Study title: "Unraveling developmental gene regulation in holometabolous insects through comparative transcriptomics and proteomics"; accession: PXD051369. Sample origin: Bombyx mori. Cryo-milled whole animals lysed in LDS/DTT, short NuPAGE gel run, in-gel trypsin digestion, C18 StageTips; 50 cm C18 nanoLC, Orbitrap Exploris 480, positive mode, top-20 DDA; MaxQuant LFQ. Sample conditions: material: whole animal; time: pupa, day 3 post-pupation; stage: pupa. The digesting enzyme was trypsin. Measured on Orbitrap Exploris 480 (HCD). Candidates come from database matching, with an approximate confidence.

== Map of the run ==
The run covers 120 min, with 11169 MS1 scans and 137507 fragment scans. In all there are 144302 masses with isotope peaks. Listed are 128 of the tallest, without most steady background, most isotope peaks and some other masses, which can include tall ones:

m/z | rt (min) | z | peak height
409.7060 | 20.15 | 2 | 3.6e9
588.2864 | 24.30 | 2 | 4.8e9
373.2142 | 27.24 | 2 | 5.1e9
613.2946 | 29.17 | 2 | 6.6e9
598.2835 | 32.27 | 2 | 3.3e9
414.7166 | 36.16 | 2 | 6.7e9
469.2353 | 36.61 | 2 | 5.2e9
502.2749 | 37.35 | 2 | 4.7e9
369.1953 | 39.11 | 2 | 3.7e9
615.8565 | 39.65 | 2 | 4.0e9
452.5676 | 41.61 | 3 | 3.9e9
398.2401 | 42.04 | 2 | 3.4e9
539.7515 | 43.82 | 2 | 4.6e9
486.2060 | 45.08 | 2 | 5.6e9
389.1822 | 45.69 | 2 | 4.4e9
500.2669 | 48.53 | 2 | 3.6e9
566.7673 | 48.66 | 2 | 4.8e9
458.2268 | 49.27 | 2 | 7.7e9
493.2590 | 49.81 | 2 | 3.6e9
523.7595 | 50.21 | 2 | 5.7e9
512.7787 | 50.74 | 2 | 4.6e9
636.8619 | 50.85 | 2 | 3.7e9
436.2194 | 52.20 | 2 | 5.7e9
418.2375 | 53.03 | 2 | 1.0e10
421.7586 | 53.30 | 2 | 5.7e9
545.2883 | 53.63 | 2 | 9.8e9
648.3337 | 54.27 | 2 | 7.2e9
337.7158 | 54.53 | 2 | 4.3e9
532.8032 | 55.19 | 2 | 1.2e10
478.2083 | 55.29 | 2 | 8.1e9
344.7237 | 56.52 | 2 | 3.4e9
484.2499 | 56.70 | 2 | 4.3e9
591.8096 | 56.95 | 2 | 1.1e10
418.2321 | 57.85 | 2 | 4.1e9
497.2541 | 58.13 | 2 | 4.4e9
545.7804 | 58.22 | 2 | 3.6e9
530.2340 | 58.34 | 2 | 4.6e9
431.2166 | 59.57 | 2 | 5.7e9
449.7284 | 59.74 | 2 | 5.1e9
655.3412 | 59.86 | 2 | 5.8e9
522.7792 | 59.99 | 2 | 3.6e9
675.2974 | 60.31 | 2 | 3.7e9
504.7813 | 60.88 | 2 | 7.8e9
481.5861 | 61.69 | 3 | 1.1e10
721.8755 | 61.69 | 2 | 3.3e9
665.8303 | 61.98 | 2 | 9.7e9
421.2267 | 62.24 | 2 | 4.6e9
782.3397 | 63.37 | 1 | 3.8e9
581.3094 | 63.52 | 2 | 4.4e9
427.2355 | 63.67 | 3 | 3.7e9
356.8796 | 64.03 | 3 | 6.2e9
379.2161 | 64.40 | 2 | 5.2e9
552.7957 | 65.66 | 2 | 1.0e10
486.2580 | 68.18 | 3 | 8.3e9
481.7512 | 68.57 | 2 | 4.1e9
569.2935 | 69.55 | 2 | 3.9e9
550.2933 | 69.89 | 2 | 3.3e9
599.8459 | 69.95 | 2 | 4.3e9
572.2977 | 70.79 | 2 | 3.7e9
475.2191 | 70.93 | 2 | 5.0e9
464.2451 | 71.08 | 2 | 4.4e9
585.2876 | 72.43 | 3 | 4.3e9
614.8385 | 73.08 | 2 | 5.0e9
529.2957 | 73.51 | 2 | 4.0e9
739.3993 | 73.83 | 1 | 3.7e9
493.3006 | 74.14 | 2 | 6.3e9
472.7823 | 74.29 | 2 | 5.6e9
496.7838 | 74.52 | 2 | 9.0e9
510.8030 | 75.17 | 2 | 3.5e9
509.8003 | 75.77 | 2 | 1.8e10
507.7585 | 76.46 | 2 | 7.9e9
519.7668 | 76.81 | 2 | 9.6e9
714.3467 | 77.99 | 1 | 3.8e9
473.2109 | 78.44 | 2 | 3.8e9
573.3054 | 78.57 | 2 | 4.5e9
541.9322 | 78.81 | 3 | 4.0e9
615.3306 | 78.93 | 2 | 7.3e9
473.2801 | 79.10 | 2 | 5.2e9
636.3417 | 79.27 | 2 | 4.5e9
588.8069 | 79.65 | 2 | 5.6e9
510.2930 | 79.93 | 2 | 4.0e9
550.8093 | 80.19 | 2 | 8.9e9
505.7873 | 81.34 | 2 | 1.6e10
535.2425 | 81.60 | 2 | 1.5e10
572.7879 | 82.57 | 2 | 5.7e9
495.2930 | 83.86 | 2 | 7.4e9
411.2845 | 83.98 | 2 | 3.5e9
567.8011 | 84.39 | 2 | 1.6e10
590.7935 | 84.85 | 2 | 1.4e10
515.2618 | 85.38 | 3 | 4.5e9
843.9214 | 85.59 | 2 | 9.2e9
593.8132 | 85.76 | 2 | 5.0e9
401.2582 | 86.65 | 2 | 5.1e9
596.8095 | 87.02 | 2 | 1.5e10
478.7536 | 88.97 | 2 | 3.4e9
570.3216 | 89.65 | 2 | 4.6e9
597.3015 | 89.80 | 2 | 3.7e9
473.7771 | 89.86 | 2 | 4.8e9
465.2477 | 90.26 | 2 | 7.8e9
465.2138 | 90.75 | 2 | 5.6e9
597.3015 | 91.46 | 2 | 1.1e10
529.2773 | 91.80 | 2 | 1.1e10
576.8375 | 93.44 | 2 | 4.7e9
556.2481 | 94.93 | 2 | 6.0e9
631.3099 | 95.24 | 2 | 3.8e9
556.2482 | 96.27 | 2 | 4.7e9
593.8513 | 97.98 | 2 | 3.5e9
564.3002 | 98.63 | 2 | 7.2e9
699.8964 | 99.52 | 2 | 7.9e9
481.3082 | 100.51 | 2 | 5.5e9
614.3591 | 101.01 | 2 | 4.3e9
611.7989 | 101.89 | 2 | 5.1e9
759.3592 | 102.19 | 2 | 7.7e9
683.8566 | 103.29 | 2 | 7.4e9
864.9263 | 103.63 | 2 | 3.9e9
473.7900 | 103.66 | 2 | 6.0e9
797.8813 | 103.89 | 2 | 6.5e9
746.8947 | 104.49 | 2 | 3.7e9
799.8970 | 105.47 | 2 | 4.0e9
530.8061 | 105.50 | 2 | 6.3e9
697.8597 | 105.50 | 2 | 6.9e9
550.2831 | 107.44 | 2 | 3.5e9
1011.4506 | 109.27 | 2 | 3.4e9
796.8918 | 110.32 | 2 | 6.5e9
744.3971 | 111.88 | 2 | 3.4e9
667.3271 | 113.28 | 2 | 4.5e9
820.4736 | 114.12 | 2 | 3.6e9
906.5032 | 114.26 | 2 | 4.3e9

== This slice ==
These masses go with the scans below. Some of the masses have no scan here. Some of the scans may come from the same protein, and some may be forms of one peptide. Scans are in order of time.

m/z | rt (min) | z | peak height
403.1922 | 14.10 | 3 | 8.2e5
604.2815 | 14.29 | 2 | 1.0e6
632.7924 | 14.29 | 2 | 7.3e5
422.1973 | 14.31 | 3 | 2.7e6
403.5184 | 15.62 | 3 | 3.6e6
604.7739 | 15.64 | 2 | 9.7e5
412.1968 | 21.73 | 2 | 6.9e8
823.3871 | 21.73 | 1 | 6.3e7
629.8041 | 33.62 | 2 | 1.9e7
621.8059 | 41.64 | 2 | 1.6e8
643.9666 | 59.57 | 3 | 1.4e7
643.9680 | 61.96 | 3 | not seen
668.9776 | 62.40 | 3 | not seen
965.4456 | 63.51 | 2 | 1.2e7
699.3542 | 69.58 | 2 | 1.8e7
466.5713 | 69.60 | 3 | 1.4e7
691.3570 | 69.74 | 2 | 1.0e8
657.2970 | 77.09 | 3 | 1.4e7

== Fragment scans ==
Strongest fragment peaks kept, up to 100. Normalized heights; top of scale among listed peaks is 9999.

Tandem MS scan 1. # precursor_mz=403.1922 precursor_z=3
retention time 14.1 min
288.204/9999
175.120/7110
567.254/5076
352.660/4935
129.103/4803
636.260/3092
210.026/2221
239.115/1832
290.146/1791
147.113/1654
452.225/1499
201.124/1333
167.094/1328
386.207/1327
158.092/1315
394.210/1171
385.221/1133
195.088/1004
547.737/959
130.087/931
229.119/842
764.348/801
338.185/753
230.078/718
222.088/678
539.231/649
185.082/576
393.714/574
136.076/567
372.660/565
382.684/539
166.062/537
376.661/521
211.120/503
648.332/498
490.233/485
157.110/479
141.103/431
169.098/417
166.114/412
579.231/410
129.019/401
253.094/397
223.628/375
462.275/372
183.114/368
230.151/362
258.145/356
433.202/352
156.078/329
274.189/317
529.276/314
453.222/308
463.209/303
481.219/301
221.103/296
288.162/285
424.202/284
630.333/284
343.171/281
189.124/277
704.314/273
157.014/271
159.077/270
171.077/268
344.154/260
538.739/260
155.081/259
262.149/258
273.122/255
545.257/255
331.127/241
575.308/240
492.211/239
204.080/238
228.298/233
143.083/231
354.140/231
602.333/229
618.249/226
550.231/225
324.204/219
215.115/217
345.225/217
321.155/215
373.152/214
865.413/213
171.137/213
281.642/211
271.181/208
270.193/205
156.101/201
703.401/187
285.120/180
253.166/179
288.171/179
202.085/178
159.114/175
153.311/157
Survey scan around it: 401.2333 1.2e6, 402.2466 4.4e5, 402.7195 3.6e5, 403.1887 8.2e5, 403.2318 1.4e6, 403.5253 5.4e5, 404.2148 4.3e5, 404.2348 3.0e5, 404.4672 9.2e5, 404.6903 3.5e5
Hits:
* LDNTKGSSDDR: 99%
Peak assignments: 175.12: y1; 636.26: y6; 290.15: y2; 201.12: a2; 158.09: y1-NH3; 547.74: y10^2; 229.12: b2; 764.35: y7; 539.23: y10-NH3^2; 382.68: y7^2; 490.23: y9^2; 157.11: y1-H2O; 579.23: y5; 433.20: y8^2; 481.22: y9-H2O^2; 424.20: y8-H2O^2; 538.74: y10-H2O^2; 273.12: y2-NH3; 331.13: internal DNT; 492.21: y4; 618.25: y6-H2O; 865.41: y8

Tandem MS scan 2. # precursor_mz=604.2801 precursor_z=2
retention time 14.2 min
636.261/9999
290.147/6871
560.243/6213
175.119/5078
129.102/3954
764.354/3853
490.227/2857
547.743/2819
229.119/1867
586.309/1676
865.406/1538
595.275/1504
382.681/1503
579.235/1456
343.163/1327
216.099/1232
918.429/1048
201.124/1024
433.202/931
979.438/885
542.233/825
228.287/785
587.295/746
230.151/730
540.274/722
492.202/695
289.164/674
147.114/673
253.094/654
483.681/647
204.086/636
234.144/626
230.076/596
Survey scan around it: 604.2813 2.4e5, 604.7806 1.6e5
Same neutral mass as scan 1, in a different charge state and at about the same time. Recurring here: that scan's y5, y6, y7, y7^2, y8, y8^2, y9^2 and y10^2.
Hits:
* LDNTKGSSDDR: 99%
Peak assignments: 636.26: y6; 290.15: y2; 175.12: y1; 764.35: y7; 490.23: y9^2; 547.74: y10^2; 229.12: b2; 865.41: y8; 595.28: p-H2O^2; 382.68: y7^2; 579.24: y5; 343.16: b3; 216.10: internal NT; 918.43: b9; 201.12: a2; 433.20: y8^2; 979.44: y9; 230.15: internal TK; 492.20: y4; 230.08: internal DN

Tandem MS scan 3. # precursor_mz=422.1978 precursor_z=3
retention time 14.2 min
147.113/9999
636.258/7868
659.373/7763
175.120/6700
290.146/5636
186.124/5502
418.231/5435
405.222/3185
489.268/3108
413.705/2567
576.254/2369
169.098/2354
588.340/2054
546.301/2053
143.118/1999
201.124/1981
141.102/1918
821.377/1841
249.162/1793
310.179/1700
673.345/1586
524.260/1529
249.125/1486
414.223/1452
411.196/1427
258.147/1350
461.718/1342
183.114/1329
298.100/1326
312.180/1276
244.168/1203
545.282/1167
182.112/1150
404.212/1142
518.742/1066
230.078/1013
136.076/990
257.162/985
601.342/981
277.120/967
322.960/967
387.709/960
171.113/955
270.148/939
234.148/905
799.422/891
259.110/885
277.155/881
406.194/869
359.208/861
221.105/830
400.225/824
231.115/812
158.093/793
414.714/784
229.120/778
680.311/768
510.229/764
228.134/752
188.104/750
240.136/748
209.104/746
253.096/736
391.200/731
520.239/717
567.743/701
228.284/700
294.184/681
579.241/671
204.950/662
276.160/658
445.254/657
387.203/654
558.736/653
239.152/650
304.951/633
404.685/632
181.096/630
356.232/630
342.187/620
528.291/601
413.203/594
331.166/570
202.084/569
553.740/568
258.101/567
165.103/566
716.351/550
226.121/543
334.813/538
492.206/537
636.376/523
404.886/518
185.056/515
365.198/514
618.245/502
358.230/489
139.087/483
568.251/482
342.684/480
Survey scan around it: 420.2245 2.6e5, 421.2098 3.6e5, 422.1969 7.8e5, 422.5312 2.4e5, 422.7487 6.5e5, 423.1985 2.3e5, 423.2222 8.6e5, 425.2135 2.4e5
Against scan 1, the neutral mass is about 57.02 Da heavier. Shared peaks include that scan's b2, y1, y2, y4, y5 and y6. Moved by the same mass, divided by the ion's charge: that scan's y7 to 821.38, y7^2 to 411.20, y8^2 to 461.72, y9^2 to 518.74, y10^2 to 576.25.
Hits:
* LDNTK(cam)GSSDDR: 90%
Peak assignments: 636.26: y6; 175.12: y1; 290.15: y2; 576.25: y10^2; 201.12: a2; 821.38: y7; 411.20: y7^2; 461.72: y8^2; 518.74: y9^2; 158.09: y1-NH3; 229.12: b2; 510.23: y9-NH3^2; 567.74: y10-NH3^2; 579.24: y5; 387.20: b7^2; 492.21: y4; 618.25: y6-H2O

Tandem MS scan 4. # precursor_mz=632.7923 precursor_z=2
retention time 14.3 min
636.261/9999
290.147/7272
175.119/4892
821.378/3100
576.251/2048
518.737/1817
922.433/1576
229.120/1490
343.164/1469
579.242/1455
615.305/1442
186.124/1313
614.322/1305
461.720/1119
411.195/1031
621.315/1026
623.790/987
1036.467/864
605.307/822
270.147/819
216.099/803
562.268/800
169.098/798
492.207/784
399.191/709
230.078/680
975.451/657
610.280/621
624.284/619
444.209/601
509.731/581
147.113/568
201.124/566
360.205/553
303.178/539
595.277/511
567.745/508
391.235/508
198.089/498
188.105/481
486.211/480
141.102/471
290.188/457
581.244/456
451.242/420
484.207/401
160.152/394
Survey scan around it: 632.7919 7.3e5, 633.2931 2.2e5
The same neutral mass as scan 3, in a different charge state and at about the same time. Shared peaks include that scan's y4, y5, y6, y7, y7^2, y8^2, y9^2 and y10^2.
Hits:
* LDNTK(cam)GSSDDR: 90%
Peak assignments: 636.26: y6; 290.15: y2; 175.12: y1; 821.38: y7; 576.25: y10^2; 518.74: y9^2; 922.43: y8; 229.12: b2; 343.16: b3; 579.24: y5; 461.72: y8^2; 411.20: y7^2; 623.79: p-H2O^2; 1036.47: y9; 216.10: internal NT; 492.21: y4; 230.08: internal DN; 975.45: b9; 624.28: p-NH3^2; 444.21: b4; 509.73: y9-H2O^2; 201.12: a2; 567.75: y10-NH3^2; 198.09: internal NT-H2O; 188.11: internal NT-CO

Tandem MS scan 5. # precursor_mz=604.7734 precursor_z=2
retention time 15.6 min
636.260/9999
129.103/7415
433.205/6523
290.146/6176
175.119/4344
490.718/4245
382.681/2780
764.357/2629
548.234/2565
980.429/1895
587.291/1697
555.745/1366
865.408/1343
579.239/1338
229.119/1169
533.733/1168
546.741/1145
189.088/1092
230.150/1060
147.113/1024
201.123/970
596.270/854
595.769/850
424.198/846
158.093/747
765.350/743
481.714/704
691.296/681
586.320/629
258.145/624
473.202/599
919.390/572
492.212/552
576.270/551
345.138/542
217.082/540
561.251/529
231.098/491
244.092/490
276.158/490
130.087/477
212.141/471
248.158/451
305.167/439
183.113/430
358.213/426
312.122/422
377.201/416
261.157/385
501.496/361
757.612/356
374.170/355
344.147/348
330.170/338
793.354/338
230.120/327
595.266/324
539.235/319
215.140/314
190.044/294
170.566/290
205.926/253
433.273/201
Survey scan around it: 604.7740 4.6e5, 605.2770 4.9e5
Compared with scan 1, this peptide measures about 0.98 Da heavier. The peaks in common include scan 1's y2, y4, y5, y6, y7, y7^2, y8 and y8^2. Shifted by that mass, divided by the ion's charge: scan 1's y9^2 to 490.72, y10^2 to 548.23.
Hits:
* LDN(deam)TKGSSDDR: 99%
Peak assignments: 636.26: y6; 433.21: y8^2; 290.15: y2; 175.12: y1; 490.72: y9^2; 382.68: y7^2; 764.36: y7; 548.23: y10^2; 980.43: y9; 865.41: y8; 579.24: y5; 229.12: b2; 189.09: internal N(deam)T-CO; 230.15: internal TK; 201.12: a2; 596.27: p-NH3^2; 595.77: p-H2O^2; 424.20: y8-H2O^2; 158.09: y1-NH3; 481.71: y9-H2O^2; 919.39: b9; 492.21: y4; 217.08: internal N(deam)T; 212.14: internal TK-H2O; 374.17: y7-NH3^2; 344.15: b3; 539.24: y10-H2O^2

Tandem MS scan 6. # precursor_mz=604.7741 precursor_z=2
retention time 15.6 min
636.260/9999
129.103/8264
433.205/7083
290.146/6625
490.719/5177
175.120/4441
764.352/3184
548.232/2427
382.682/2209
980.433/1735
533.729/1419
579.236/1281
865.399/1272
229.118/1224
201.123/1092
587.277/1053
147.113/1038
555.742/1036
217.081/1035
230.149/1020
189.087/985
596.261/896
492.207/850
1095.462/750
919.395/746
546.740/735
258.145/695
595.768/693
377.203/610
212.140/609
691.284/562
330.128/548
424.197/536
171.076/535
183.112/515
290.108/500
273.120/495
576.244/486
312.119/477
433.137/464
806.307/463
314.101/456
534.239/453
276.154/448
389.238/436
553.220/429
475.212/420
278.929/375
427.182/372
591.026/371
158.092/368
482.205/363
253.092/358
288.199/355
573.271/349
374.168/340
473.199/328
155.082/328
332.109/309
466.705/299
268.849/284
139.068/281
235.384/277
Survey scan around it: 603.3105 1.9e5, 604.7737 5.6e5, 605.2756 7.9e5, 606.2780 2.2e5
The same precursor as scan 5 and at about the same time. The peaks in common include that scan's y6, y7, y7^2, y8, y8^2, y9, y9^2 and y10^2.
Hits:
* LDN(deam)TKGSSDDR: 99%
Peak assignments: 636.26: y6; 433.21: y8^2; 290.15: y2; 490.72: y9^2; 175.12: y1; 764.35: y7; 548.23: y10^2; 382.68: y7^2; 980.43: y9; 579.24: y5; 865.40: y8; 229.12: b2; 201.12: a2; 217.08: internal N(deam)T; 230.15: internal TK; 189.09: internal N(deam)T-CO; 596.26: p-NH3^2; 492.21: y4; 1095.46: y10; 919.40: b9; 595.77: p-H2O^2; 212.14: internal TK-H2O; 424.20: y8-H2O^2; 273.12: y2-NH3; 314.10: internal DN(deam)T-H2O; 427.18: b4-H2O; 158.09: y1-NH3; 482.21: y9-NH3^2; 374.17: y7-NH3^2; 332.11: internal DN(deam)T

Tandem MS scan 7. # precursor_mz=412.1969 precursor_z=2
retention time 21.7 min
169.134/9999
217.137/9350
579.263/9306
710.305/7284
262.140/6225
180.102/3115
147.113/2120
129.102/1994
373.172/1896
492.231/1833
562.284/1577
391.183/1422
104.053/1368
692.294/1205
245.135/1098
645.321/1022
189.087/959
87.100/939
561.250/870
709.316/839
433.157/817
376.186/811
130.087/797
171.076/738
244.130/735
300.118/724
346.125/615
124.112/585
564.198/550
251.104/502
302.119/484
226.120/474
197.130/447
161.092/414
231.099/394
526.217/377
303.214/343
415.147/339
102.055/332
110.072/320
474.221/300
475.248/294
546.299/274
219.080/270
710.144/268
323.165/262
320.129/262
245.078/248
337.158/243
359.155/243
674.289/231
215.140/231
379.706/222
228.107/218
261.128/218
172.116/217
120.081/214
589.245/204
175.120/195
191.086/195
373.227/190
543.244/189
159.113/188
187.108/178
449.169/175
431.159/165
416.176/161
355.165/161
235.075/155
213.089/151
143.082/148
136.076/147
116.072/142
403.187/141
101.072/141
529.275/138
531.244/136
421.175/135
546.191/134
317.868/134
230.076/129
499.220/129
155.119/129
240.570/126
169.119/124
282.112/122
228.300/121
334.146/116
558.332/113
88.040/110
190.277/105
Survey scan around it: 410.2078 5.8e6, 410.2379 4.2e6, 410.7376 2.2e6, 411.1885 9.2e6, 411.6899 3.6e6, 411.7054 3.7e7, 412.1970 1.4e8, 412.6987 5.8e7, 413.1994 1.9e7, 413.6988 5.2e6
Hits:
* IMSTEDK: 99%
Peak assignments: 217.14: a2; 579.26: y5; 710.31: y6; 262.14: y2; 147.11: y1; 129.10: y1-H2O; 373.17: y3-H2O; 492.23: y4; 391.18: y3; 104.05: imm. M; 692.29: y6-H2O; 245.14: b2; 189.09: internal ST; 561.25: y5-H2O; 433.16: internal STED; 130.09: y1-NH3; 171.08: internal ST-H2O; 244.13: y2-H2O; 346.13: internal TED; 302.12: internal MST-H2O; 161.09: internal ST-CO; 231.10: internal TE; 102.06: imm. E; 474.22: y4-H2O; 219.08: internal MS; 320.13: internal MST; 245.08: internal ED; 191.09: internal MS-CO; 449.17: internal MSTE; 213.09: internal TE-H2O; 88.04: imm. D
Likely also present: LM(ox)SVNDK (2+, m/z 411.71): 261.13: b2; 376.19: y3; 475.25: y4; 562.28: y5; 709.32: y6

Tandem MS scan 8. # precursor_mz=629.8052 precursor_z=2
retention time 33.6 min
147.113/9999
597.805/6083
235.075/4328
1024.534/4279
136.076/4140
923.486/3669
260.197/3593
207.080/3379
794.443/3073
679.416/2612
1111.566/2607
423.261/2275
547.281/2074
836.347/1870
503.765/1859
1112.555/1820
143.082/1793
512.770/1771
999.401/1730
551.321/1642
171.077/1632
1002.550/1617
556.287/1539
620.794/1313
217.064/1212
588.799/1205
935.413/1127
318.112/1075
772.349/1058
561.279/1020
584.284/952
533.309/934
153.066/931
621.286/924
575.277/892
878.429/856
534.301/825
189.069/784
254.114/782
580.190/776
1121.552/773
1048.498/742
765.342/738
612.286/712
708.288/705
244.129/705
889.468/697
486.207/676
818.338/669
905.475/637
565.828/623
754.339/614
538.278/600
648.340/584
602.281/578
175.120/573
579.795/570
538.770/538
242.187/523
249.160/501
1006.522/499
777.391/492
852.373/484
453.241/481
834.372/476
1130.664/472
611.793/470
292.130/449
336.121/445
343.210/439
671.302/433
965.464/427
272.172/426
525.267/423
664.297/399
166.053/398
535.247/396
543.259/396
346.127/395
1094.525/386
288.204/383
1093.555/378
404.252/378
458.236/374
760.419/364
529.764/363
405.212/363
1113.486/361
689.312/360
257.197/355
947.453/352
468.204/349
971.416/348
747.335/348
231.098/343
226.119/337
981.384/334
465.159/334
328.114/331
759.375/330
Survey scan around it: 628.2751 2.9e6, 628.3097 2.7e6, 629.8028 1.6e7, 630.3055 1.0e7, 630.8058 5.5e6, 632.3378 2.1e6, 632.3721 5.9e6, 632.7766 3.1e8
Hits:
* M(ox)STEDKQYLK: 99%
Peak assignments: 147.11: y1; 597.81: p-CH4SO^2; 235.08: b2; 1024.53: y8; 136.08: imm. Y; 923.49: y7; 260.20: y2; 207.08: a2; 794.44: y6; 679.42: y5; 1111.57: y9; 423.26: y3; 547.28: y9-H2O^2; 836.35: b7; 503.77: y8-H2O^2; 512.77: y8^2; 551.32: y4; 171.08: b2-CH4SO; 556.29: y9^2; 620.79: p-H2O^2; 217.06: b2-H2O; 935.41: b8-CH4SO; 318.11: b3-H2O; 772.35: b7-CH4SO; 533.31: y4-H2O; 621.29: p-NH3^2; 580.19: b5; 1048.50: b9-CH4SO; 708.29: b6; 244.13: internal DK; 818.34: b7-H2O; 905.48: y7-H2O; 242.19: y2-H2O; 1006.52: y8-H2O; 453.24: y7-H2O^2; 292.13: internal QY; 336.12: b3; 346.13: internal TED; 1093.56: y9-H2O; 405.21: internal QYL; 231.10: internal TE; 328.11: internal TED-H2O

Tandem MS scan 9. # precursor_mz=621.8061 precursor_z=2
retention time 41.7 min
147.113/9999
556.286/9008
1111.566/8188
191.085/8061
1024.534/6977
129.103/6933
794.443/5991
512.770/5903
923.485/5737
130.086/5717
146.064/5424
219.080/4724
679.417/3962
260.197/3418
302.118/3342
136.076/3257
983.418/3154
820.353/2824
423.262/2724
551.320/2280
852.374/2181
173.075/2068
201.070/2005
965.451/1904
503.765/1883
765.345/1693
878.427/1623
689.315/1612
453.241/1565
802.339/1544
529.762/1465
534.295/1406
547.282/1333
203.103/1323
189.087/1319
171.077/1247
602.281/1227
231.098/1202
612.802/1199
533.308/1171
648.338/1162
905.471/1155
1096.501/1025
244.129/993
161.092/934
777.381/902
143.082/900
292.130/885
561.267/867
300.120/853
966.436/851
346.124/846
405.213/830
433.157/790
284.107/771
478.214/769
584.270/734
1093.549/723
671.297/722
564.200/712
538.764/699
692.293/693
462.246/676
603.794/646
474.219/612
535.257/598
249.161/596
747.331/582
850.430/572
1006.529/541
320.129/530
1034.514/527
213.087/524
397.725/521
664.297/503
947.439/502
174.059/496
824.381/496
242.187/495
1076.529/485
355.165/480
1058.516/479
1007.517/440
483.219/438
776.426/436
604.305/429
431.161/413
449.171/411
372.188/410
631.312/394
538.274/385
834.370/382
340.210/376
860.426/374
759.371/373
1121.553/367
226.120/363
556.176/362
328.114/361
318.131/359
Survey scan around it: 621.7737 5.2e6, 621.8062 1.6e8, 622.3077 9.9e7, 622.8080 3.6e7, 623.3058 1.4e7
Against scan 8, this peptide measures about 16.00 Da lighter. Recurring here: that scan's y4, y5, y6, y7, y8, y8^2, y9 and y9^2. Moved by the same mass: that scan's b2 to 219.08, b3 to 320.13, b5 to 564.20, b6 to 692.29, b7 to 820.35.
Hits:
* MSTEDKQYLK: 99%
Peak assignments: 147.11: y1; 556.29: y9^2; 1111.57: y9; 191.09: a2; 1024.53: y8; 129.10: y1-H2O; 794.44: y6; 512.77: y8^2; 923.49: y7; 130.09: y1-NH3; 219.08: b2; 679.42: y5; 260.20: y2; 302.12: b3-H2O; 136.08: imm. Y; 983.42: b8; 820.35: b7; 423.26: y3; 551.32: y4; 201.07: b2-H2O; 503.77: y8-H2O^2; 453.24: y7-H2O^2; 802.34: b7-H2O; 534.30: y4-NH3; 547.28: y9-H2O^2; 203.10: internal TE-CO; 189.09: internal ST; 171.08: internal ST-H2O; 231.10: internal TE; 612.80: p-H2O^2; 533.31: y4-H2O; 905.47: y7-H2O; 1096.50: b9; 244.13: internal DK; 161.09: internal ST-CO; 292.13: a3; 300.12: internal STE-H2O; 346.12: internal TED; 405.21: internal QYL; 433.16: internal STED; 1093.55: y9-H2O; 564.20: b5; 692.29: b6; 462.25: y7^2; 474.22: internal TEDK; 535.26: internal DKQY; 1006.53: y8-H2O; 320.13: b3; 213.09: internal TE-H2O; 397.73: y6^2; 664.30: a6; 242.19: y2-H2O; 776.43: y6-H2O; 431.16: b4-H2O; 449.17: b4; 372.19: internal DKQ; 340.21: y5^2; 328.11: internal TED-H2O; 318.13: internal STE

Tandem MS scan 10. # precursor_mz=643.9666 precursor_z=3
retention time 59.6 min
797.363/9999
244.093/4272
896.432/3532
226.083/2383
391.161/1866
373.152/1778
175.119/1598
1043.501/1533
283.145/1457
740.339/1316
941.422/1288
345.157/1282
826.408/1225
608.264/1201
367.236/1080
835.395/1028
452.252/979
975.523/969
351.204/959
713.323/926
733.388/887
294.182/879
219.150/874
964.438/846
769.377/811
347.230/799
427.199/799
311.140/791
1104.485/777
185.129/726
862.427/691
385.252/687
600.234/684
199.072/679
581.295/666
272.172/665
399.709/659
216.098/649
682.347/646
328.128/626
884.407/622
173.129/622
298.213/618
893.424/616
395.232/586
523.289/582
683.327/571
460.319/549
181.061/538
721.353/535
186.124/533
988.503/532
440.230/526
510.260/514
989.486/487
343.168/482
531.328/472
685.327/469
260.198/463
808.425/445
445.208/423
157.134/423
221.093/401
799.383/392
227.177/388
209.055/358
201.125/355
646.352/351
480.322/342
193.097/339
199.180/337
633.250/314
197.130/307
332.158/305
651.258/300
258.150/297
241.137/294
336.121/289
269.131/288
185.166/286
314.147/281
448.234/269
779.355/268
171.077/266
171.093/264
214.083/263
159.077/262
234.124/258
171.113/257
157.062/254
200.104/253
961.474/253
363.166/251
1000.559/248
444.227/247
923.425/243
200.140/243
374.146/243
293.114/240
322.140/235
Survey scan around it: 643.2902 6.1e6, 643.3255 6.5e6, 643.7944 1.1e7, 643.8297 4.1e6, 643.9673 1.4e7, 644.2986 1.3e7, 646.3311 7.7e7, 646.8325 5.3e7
Hits:
* GSSD(-h2o)DRIIYGDSTADTFK: 15%
* GSSDD(-h2o)RIIYGDSTADTFK: 15%
* GSS(-h2o)DDRIIYGDSTADTFK: 5%
* something else: 65%
The site of the modification is ambiguous.
Peak assignments under the best match: 941.42: y9; 826.41: b8; 713.32: b7; 294.18: y2; 769.38: y7; 1104.49: y10; 600.23: b6; 581.30: y5; 682.35: y6; 884.41: y8; 893.42: y16^2; 395.23: y3; 510.26: y4; 989.49: b9; 685.33: a7; 214.08: b3-H2O; 961.47: a9; 923.43: y9-H2O

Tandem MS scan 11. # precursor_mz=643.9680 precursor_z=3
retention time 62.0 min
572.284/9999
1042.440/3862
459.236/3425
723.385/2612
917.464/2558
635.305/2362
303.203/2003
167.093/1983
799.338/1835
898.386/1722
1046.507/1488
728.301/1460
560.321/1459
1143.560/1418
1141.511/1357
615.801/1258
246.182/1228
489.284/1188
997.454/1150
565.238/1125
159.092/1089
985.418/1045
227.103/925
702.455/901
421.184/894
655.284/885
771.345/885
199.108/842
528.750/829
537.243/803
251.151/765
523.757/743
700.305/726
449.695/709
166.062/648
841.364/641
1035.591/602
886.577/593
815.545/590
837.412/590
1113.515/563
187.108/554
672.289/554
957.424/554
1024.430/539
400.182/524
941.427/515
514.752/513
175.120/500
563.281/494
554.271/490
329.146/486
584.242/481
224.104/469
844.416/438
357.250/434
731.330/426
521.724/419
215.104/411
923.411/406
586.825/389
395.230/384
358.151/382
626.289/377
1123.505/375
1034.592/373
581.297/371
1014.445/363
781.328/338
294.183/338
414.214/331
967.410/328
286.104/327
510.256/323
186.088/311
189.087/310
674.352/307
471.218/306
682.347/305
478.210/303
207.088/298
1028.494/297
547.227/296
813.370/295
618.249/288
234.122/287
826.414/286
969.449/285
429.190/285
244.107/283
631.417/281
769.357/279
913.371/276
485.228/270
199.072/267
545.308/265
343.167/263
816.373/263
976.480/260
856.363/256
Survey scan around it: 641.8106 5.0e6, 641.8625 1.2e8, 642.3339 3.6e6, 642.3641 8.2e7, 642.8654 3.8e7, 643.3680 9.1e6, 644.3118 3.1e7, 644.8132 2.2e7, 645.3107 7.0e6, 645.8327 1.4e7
Hits: no peptide assigned

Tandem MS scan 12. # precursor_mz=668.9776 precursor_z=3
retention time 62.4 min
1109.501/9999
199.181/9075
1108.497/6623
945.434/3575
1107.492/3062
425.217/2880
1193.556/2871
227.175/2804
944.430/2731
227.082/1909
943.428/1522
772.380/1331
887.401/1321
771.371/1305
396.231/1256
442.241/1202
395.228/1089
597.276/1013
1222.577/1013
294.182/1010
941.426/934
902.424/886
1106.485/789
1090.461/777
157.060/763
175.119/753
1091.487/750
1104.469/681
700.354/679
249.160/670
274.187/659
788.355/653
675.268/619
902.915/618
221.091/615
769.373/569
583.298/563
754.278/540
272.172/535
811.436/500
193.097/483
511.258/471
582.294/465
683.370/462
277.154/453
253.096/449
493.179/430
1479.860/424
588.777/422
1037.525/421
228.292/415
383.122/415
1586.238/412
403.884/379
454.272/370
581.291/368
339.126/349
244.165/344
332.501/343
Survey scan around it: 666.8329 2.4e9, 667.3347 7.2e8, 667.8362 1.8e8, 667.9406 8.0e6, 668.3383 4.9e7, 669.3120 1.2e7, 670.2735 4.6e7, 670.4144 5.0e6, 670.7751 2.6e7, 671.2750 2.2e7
Hits:
* (cam)-GSSDDRIIYGDSTADTFK: 35%
* something else: 65%
Peak assignments: 395.23: y3; 294.18: y2; 941.43: y9; 902.42: y16^2; 1104.47: y10; 788.36: b7; 675.27: b6; 769.37: y7; 277.15: y2-NH3; 581.29: y5

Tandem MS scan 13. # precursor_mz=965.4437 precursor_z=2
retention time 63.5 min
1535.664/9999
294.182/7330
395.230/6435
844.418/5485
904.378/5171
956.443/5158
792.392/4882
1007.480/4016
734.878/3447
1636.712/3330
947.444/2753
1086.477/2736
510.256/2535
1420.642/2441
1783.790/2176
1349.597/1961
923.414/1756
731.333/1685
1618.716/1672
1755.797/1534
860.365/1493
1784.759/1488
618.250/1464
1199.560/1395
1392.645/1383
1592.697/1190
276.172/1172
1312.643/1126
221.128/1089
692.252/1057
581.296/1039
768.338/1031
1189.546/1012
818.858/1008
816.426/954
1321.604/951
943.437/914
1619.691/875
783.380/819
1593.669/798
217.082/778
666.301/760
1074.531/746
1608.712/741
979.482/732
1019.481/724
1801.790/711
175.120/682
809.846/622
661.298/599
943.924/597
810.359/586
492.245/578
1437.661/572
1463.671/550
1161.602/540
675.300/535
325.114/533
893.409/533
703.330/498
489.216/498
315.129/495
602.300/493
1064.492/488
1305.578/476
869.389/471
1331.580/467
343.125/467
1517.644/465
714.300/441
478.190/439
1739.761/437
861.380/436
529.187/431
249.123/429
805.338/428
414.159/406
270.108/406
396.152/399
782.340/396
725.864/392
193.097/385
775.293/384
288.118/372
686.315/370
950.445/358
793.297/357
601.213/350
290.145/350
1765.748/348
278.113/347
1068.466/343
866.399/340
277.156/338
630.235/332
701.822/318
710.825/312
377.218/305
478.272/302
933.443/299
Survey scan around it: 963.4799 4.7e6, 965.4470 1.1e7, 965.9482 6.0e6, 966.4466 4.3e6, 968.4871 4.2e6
Hits:
* GSSDDRIIYGD(-h2o)STADTFK: 40%
* GSSDDRIIYGDST(-h2o)ADTFK: 30%
* GSSDDRIIYGDS(-h2o)TADTFK: 15%
The site of the modification is ambiguous.
Peak assignments under the best match: 1535.66: b15; 294.18: y2; 395.23: y3; 844.42: b8; 956.44: p-H2O^2; 792.39: y14^2; 1007.48: b9; 734.88: y13^2; 1636.71: b16; 1086.48: y10; 510.26: y4; 1420.64: b14; 1783.79: b17; 1349.60: b13; 923.41: y9; 731.33: b7; 1618.72: b16-H2O; 1755.80: a17; 618.25: b6; 1199.56: y11; 1392.65: a14; 276.17: y2-H2O; 1312.64: y12; 221.13: internal TF-CO; 581.30: y5; 768.34: b15^2; 818.86: b16^2; 816.43: a8; 1321.60: a13; 1619.69: b16-NH3; 783.38: y14-H2O^2; 217.08: internal DT; 666.30: b13-H2O^2; 1608.71: a16; 979.48: a9; 809.85: b16-H2O^2; 492.25: y4-H2O; 675.30: b13^2; 1064.49: b10; 1331.58: b13-H2O; 343.13: internal GD(-h2o)ST; 1517.64: b15-H2O; 714.30: b7-NH3; 249.12: internal TF; 270.11: internal TAD-H2O; 288.12: internal TAD; 1068.47: y10-H2O; 866.40: y8; 277.16: y2-NH3; 701.82: b14-H2O^2; 710.83: b14^2; 377.22: y3-H2O

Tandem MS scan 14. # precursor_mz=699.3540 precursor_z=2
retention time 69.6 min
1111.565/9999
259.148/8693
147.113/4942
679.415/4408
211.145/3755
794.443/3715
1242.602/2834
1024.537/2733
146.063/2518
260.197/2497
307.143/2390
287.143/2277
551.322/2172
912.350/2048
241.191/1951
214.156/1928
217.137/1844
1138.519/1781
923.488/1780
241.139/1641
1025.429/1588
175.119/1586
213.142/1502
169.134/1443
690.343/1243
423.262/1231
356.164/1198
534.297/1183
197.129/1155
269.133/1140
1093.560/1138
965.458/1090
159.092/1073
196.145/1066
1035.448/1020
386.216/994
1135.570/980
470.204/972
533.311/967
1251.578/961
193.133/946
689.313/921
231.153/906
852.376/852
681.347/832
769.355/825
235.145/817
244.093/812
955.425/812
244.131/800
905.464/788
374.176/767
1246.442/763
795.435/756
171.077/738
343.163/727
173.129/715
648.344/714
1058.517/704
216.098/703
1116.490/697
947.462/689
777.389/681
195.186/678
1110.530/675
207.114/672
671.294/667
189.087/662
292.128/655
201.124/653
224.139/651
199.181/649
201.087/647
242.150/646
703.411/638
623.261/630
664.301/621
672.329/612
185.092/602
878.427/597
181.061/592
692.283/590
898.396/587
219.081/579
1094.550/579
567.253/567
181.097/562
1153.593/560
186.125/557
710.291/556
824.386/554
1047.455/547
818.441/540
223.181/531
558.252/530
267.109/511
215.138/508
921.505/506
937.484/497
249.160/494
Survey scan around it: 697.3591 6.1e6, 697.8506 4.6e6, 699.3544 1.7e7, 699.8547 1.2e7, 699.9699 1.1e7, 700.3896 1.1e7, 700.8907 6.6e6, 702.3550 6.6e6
Compared with scan 9, this peptide measures about 155.10 Da heavier. Recurring here: scan 9's y2, y3, y4, y5, y6, y7, y8 and y9. Shifted by that mass: scan 9's b2 to 374.18 (b3 here), b8 to 1138.52 (b9 here).
Hits:
* (ac)-IMSTEDKQYLK: 85%
* something else: 15%
Peak assignments: 1111.57: y9; 259.15: a2; 147.11: y1; 679.42: y5; 794.44: y6; 1242.60: y10; 1024.54: y8; 260.20: y2; 287.14: b2; 551.32: y4; 1138.52: b9; 923.49: y7; 690.34: p-H2O^2; 423.26: y3; 356.16: b3-H2O; 534.30: y4-NH3; 269.13: b2-H2O; 1093.56: y9-H2O; 533.31: y4-H2O; 244.13: internal DK; 905.46: y7-H2O; 374.18: b3; 171.08: internal ST-H2O; 189.09: internal ST; 292.13: internal QY; 219.08: internal MS; 1094.55: y9-NH3

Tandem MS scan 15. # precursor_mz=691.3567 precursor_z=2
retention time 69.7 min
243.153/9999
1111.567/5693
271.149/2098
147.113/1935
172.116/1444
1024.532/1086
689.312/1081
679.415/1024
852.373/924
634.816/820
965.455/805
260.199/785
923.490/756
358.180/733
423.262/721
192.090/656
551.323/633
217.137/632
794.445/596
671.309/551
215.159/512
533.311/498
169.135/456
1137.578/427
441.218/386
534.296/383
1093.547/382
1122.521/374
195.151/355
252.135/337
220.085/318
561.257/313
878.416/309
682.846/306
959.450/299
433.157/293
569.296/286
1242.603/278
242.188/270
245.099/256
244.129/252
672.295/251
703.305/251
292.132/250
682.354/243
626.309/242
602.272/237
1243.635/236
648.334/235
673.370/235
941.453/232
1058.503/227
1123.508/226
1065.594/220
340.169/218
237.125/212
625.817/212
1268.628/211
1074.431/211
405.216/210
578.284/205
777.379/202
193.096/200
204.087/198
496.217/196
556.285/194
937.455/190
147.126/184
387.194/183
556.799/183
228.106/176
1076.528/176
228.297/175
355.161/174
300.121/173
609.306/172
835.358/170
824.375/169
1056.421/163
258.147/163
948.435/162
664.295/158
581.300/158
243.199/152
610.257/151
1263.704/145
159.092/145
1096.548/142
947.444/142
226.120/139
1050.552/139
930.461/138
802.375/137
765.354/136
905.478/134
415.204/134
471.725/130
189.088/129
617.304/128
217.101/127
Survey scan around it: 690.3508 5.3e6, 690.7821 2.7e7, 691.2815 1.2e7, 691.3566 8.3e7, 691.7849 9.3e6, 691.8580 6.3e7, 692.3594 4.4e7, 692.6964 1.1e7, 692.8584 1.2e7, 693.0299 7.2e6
Hits: unidentified

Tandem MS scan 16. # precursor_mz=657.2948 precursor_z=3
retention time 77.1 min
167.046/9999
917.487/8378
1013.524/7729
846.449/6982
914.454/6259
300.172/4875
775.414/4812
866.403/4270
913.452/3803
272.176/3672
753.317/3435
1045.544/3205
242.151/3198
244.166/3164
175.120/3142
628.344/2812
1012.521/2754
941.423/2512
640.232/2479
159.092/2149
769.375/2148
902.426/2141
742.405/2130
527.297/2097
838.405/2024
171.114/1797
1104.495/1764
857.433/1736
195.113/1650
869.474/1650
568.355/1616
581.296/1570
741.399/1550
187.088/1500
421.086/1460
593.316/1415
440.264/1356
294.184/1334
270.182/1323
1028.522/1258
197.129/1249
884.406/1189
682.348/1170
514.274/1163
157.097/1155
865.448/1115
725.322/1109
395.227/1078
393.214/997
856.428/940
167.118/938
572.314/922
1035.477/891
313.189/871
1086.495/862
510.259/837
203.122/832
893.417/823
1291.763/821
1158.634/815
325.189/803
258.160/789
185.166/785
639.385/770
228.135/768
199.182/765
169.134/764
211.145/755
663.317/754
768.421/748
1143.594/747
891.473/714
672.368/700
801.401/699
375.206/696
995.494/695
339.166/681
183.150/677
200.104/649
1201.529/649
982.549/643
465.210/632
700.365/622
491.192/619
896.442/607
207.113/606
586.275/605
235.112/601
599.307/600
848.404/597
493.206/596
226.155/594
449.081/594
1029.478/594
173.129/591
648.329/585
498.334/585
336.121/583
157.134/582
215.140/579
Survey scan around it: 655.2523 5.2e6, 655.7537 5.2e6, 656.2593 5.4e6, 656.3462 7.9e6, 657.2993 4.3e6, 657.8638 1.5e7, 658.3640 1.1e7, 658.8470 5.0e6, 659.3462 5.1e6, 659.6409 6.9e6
Hits: unknown

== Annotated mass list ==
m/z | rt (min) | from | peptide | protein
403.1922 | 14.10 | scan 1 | LDNTKGSSDDR | Low molecular mass lipoprotein PBMHP-6 (P09334)
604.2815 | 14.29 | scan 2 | LDNTKGSSDDR | Low molecular mass lipoprotein PBMHP-6 (P09334)
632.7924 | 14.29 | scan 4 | LDNTK(cam)GSSDDR | Low molecular mass lipoprotein PBMHP-6 (P09334)
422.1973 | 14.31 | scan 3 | LDNTK(cam)GSSDDR | Low molecular mass lipoprotein PBMHP-6 (P09334)
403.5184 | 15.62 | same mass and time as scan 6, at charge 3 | LDN(deam)TKGSSDDR | Low molecular mass lipoprotein PBMHP-6 (P09334)
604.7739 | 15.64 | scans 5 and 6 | LDN(deam)TKGSSDDR | Low molecular mass lipoprotein PBMHP-6 (P09334)
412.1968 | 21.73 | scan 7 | IMSTEDK | Low molecular mass lipoprotein PBMHP-6 (P09334)
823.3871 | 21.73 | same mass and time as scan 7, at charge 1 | IMSTEDK | Low molecular mass lipoprotein PBMHP-6 (P09334)
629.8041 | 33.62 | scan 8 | M(ox)STEDKQYLK | Low molecular mass lipoprotein PBMHP-6 (P09334)
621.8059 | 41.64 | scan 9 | MSTEDKQYLK | Low molecular mass lipoprotein PBMHP-6 (P09334)
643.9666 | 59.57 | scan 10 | GSSD(-h2o)DRIIYGDSTADTFK (only a guess) | Low molecular mass lipoprotein PBMHP-6 (P09334), if the peptide is right
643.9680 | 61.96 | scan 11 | unknown | -
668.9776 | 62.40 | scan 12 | (cam)-GSSDDRIIYGDSTADTFK (only a guess) | Low molecular mass lipoprotein PBMHP-6 (P09334), if the peptide is right
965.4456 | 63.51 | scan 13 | GSSDDRIIYGD(-h2o)STADTFK (site uncertain) | Low molecular mass lipoprotein PBMHP-6 (P09334)
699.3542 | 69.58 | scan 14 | (ac)-IMSTEDKQYLK | Low molecular mass lipoprotein PBMHP-6 (P09334)
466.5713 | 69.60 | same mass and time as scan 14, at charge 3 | (ac)-IMSTEDKQYLK | Low molecular mass lipoprotein PBMHP-6 (P09334)
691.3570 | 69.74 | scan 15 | unknown | -
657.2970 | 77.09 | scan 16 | unknown | -

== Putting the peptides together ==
- Scans 1, 2, 3, 4, 5, 6, 7, 8, 9, 13 and 14: 5 peptides of Low molecular mass lipoprotein PBMHP-6 (P09334). These scans cover residues 161-194 of its 256 residues. Scans 10 and 12 may belong here too.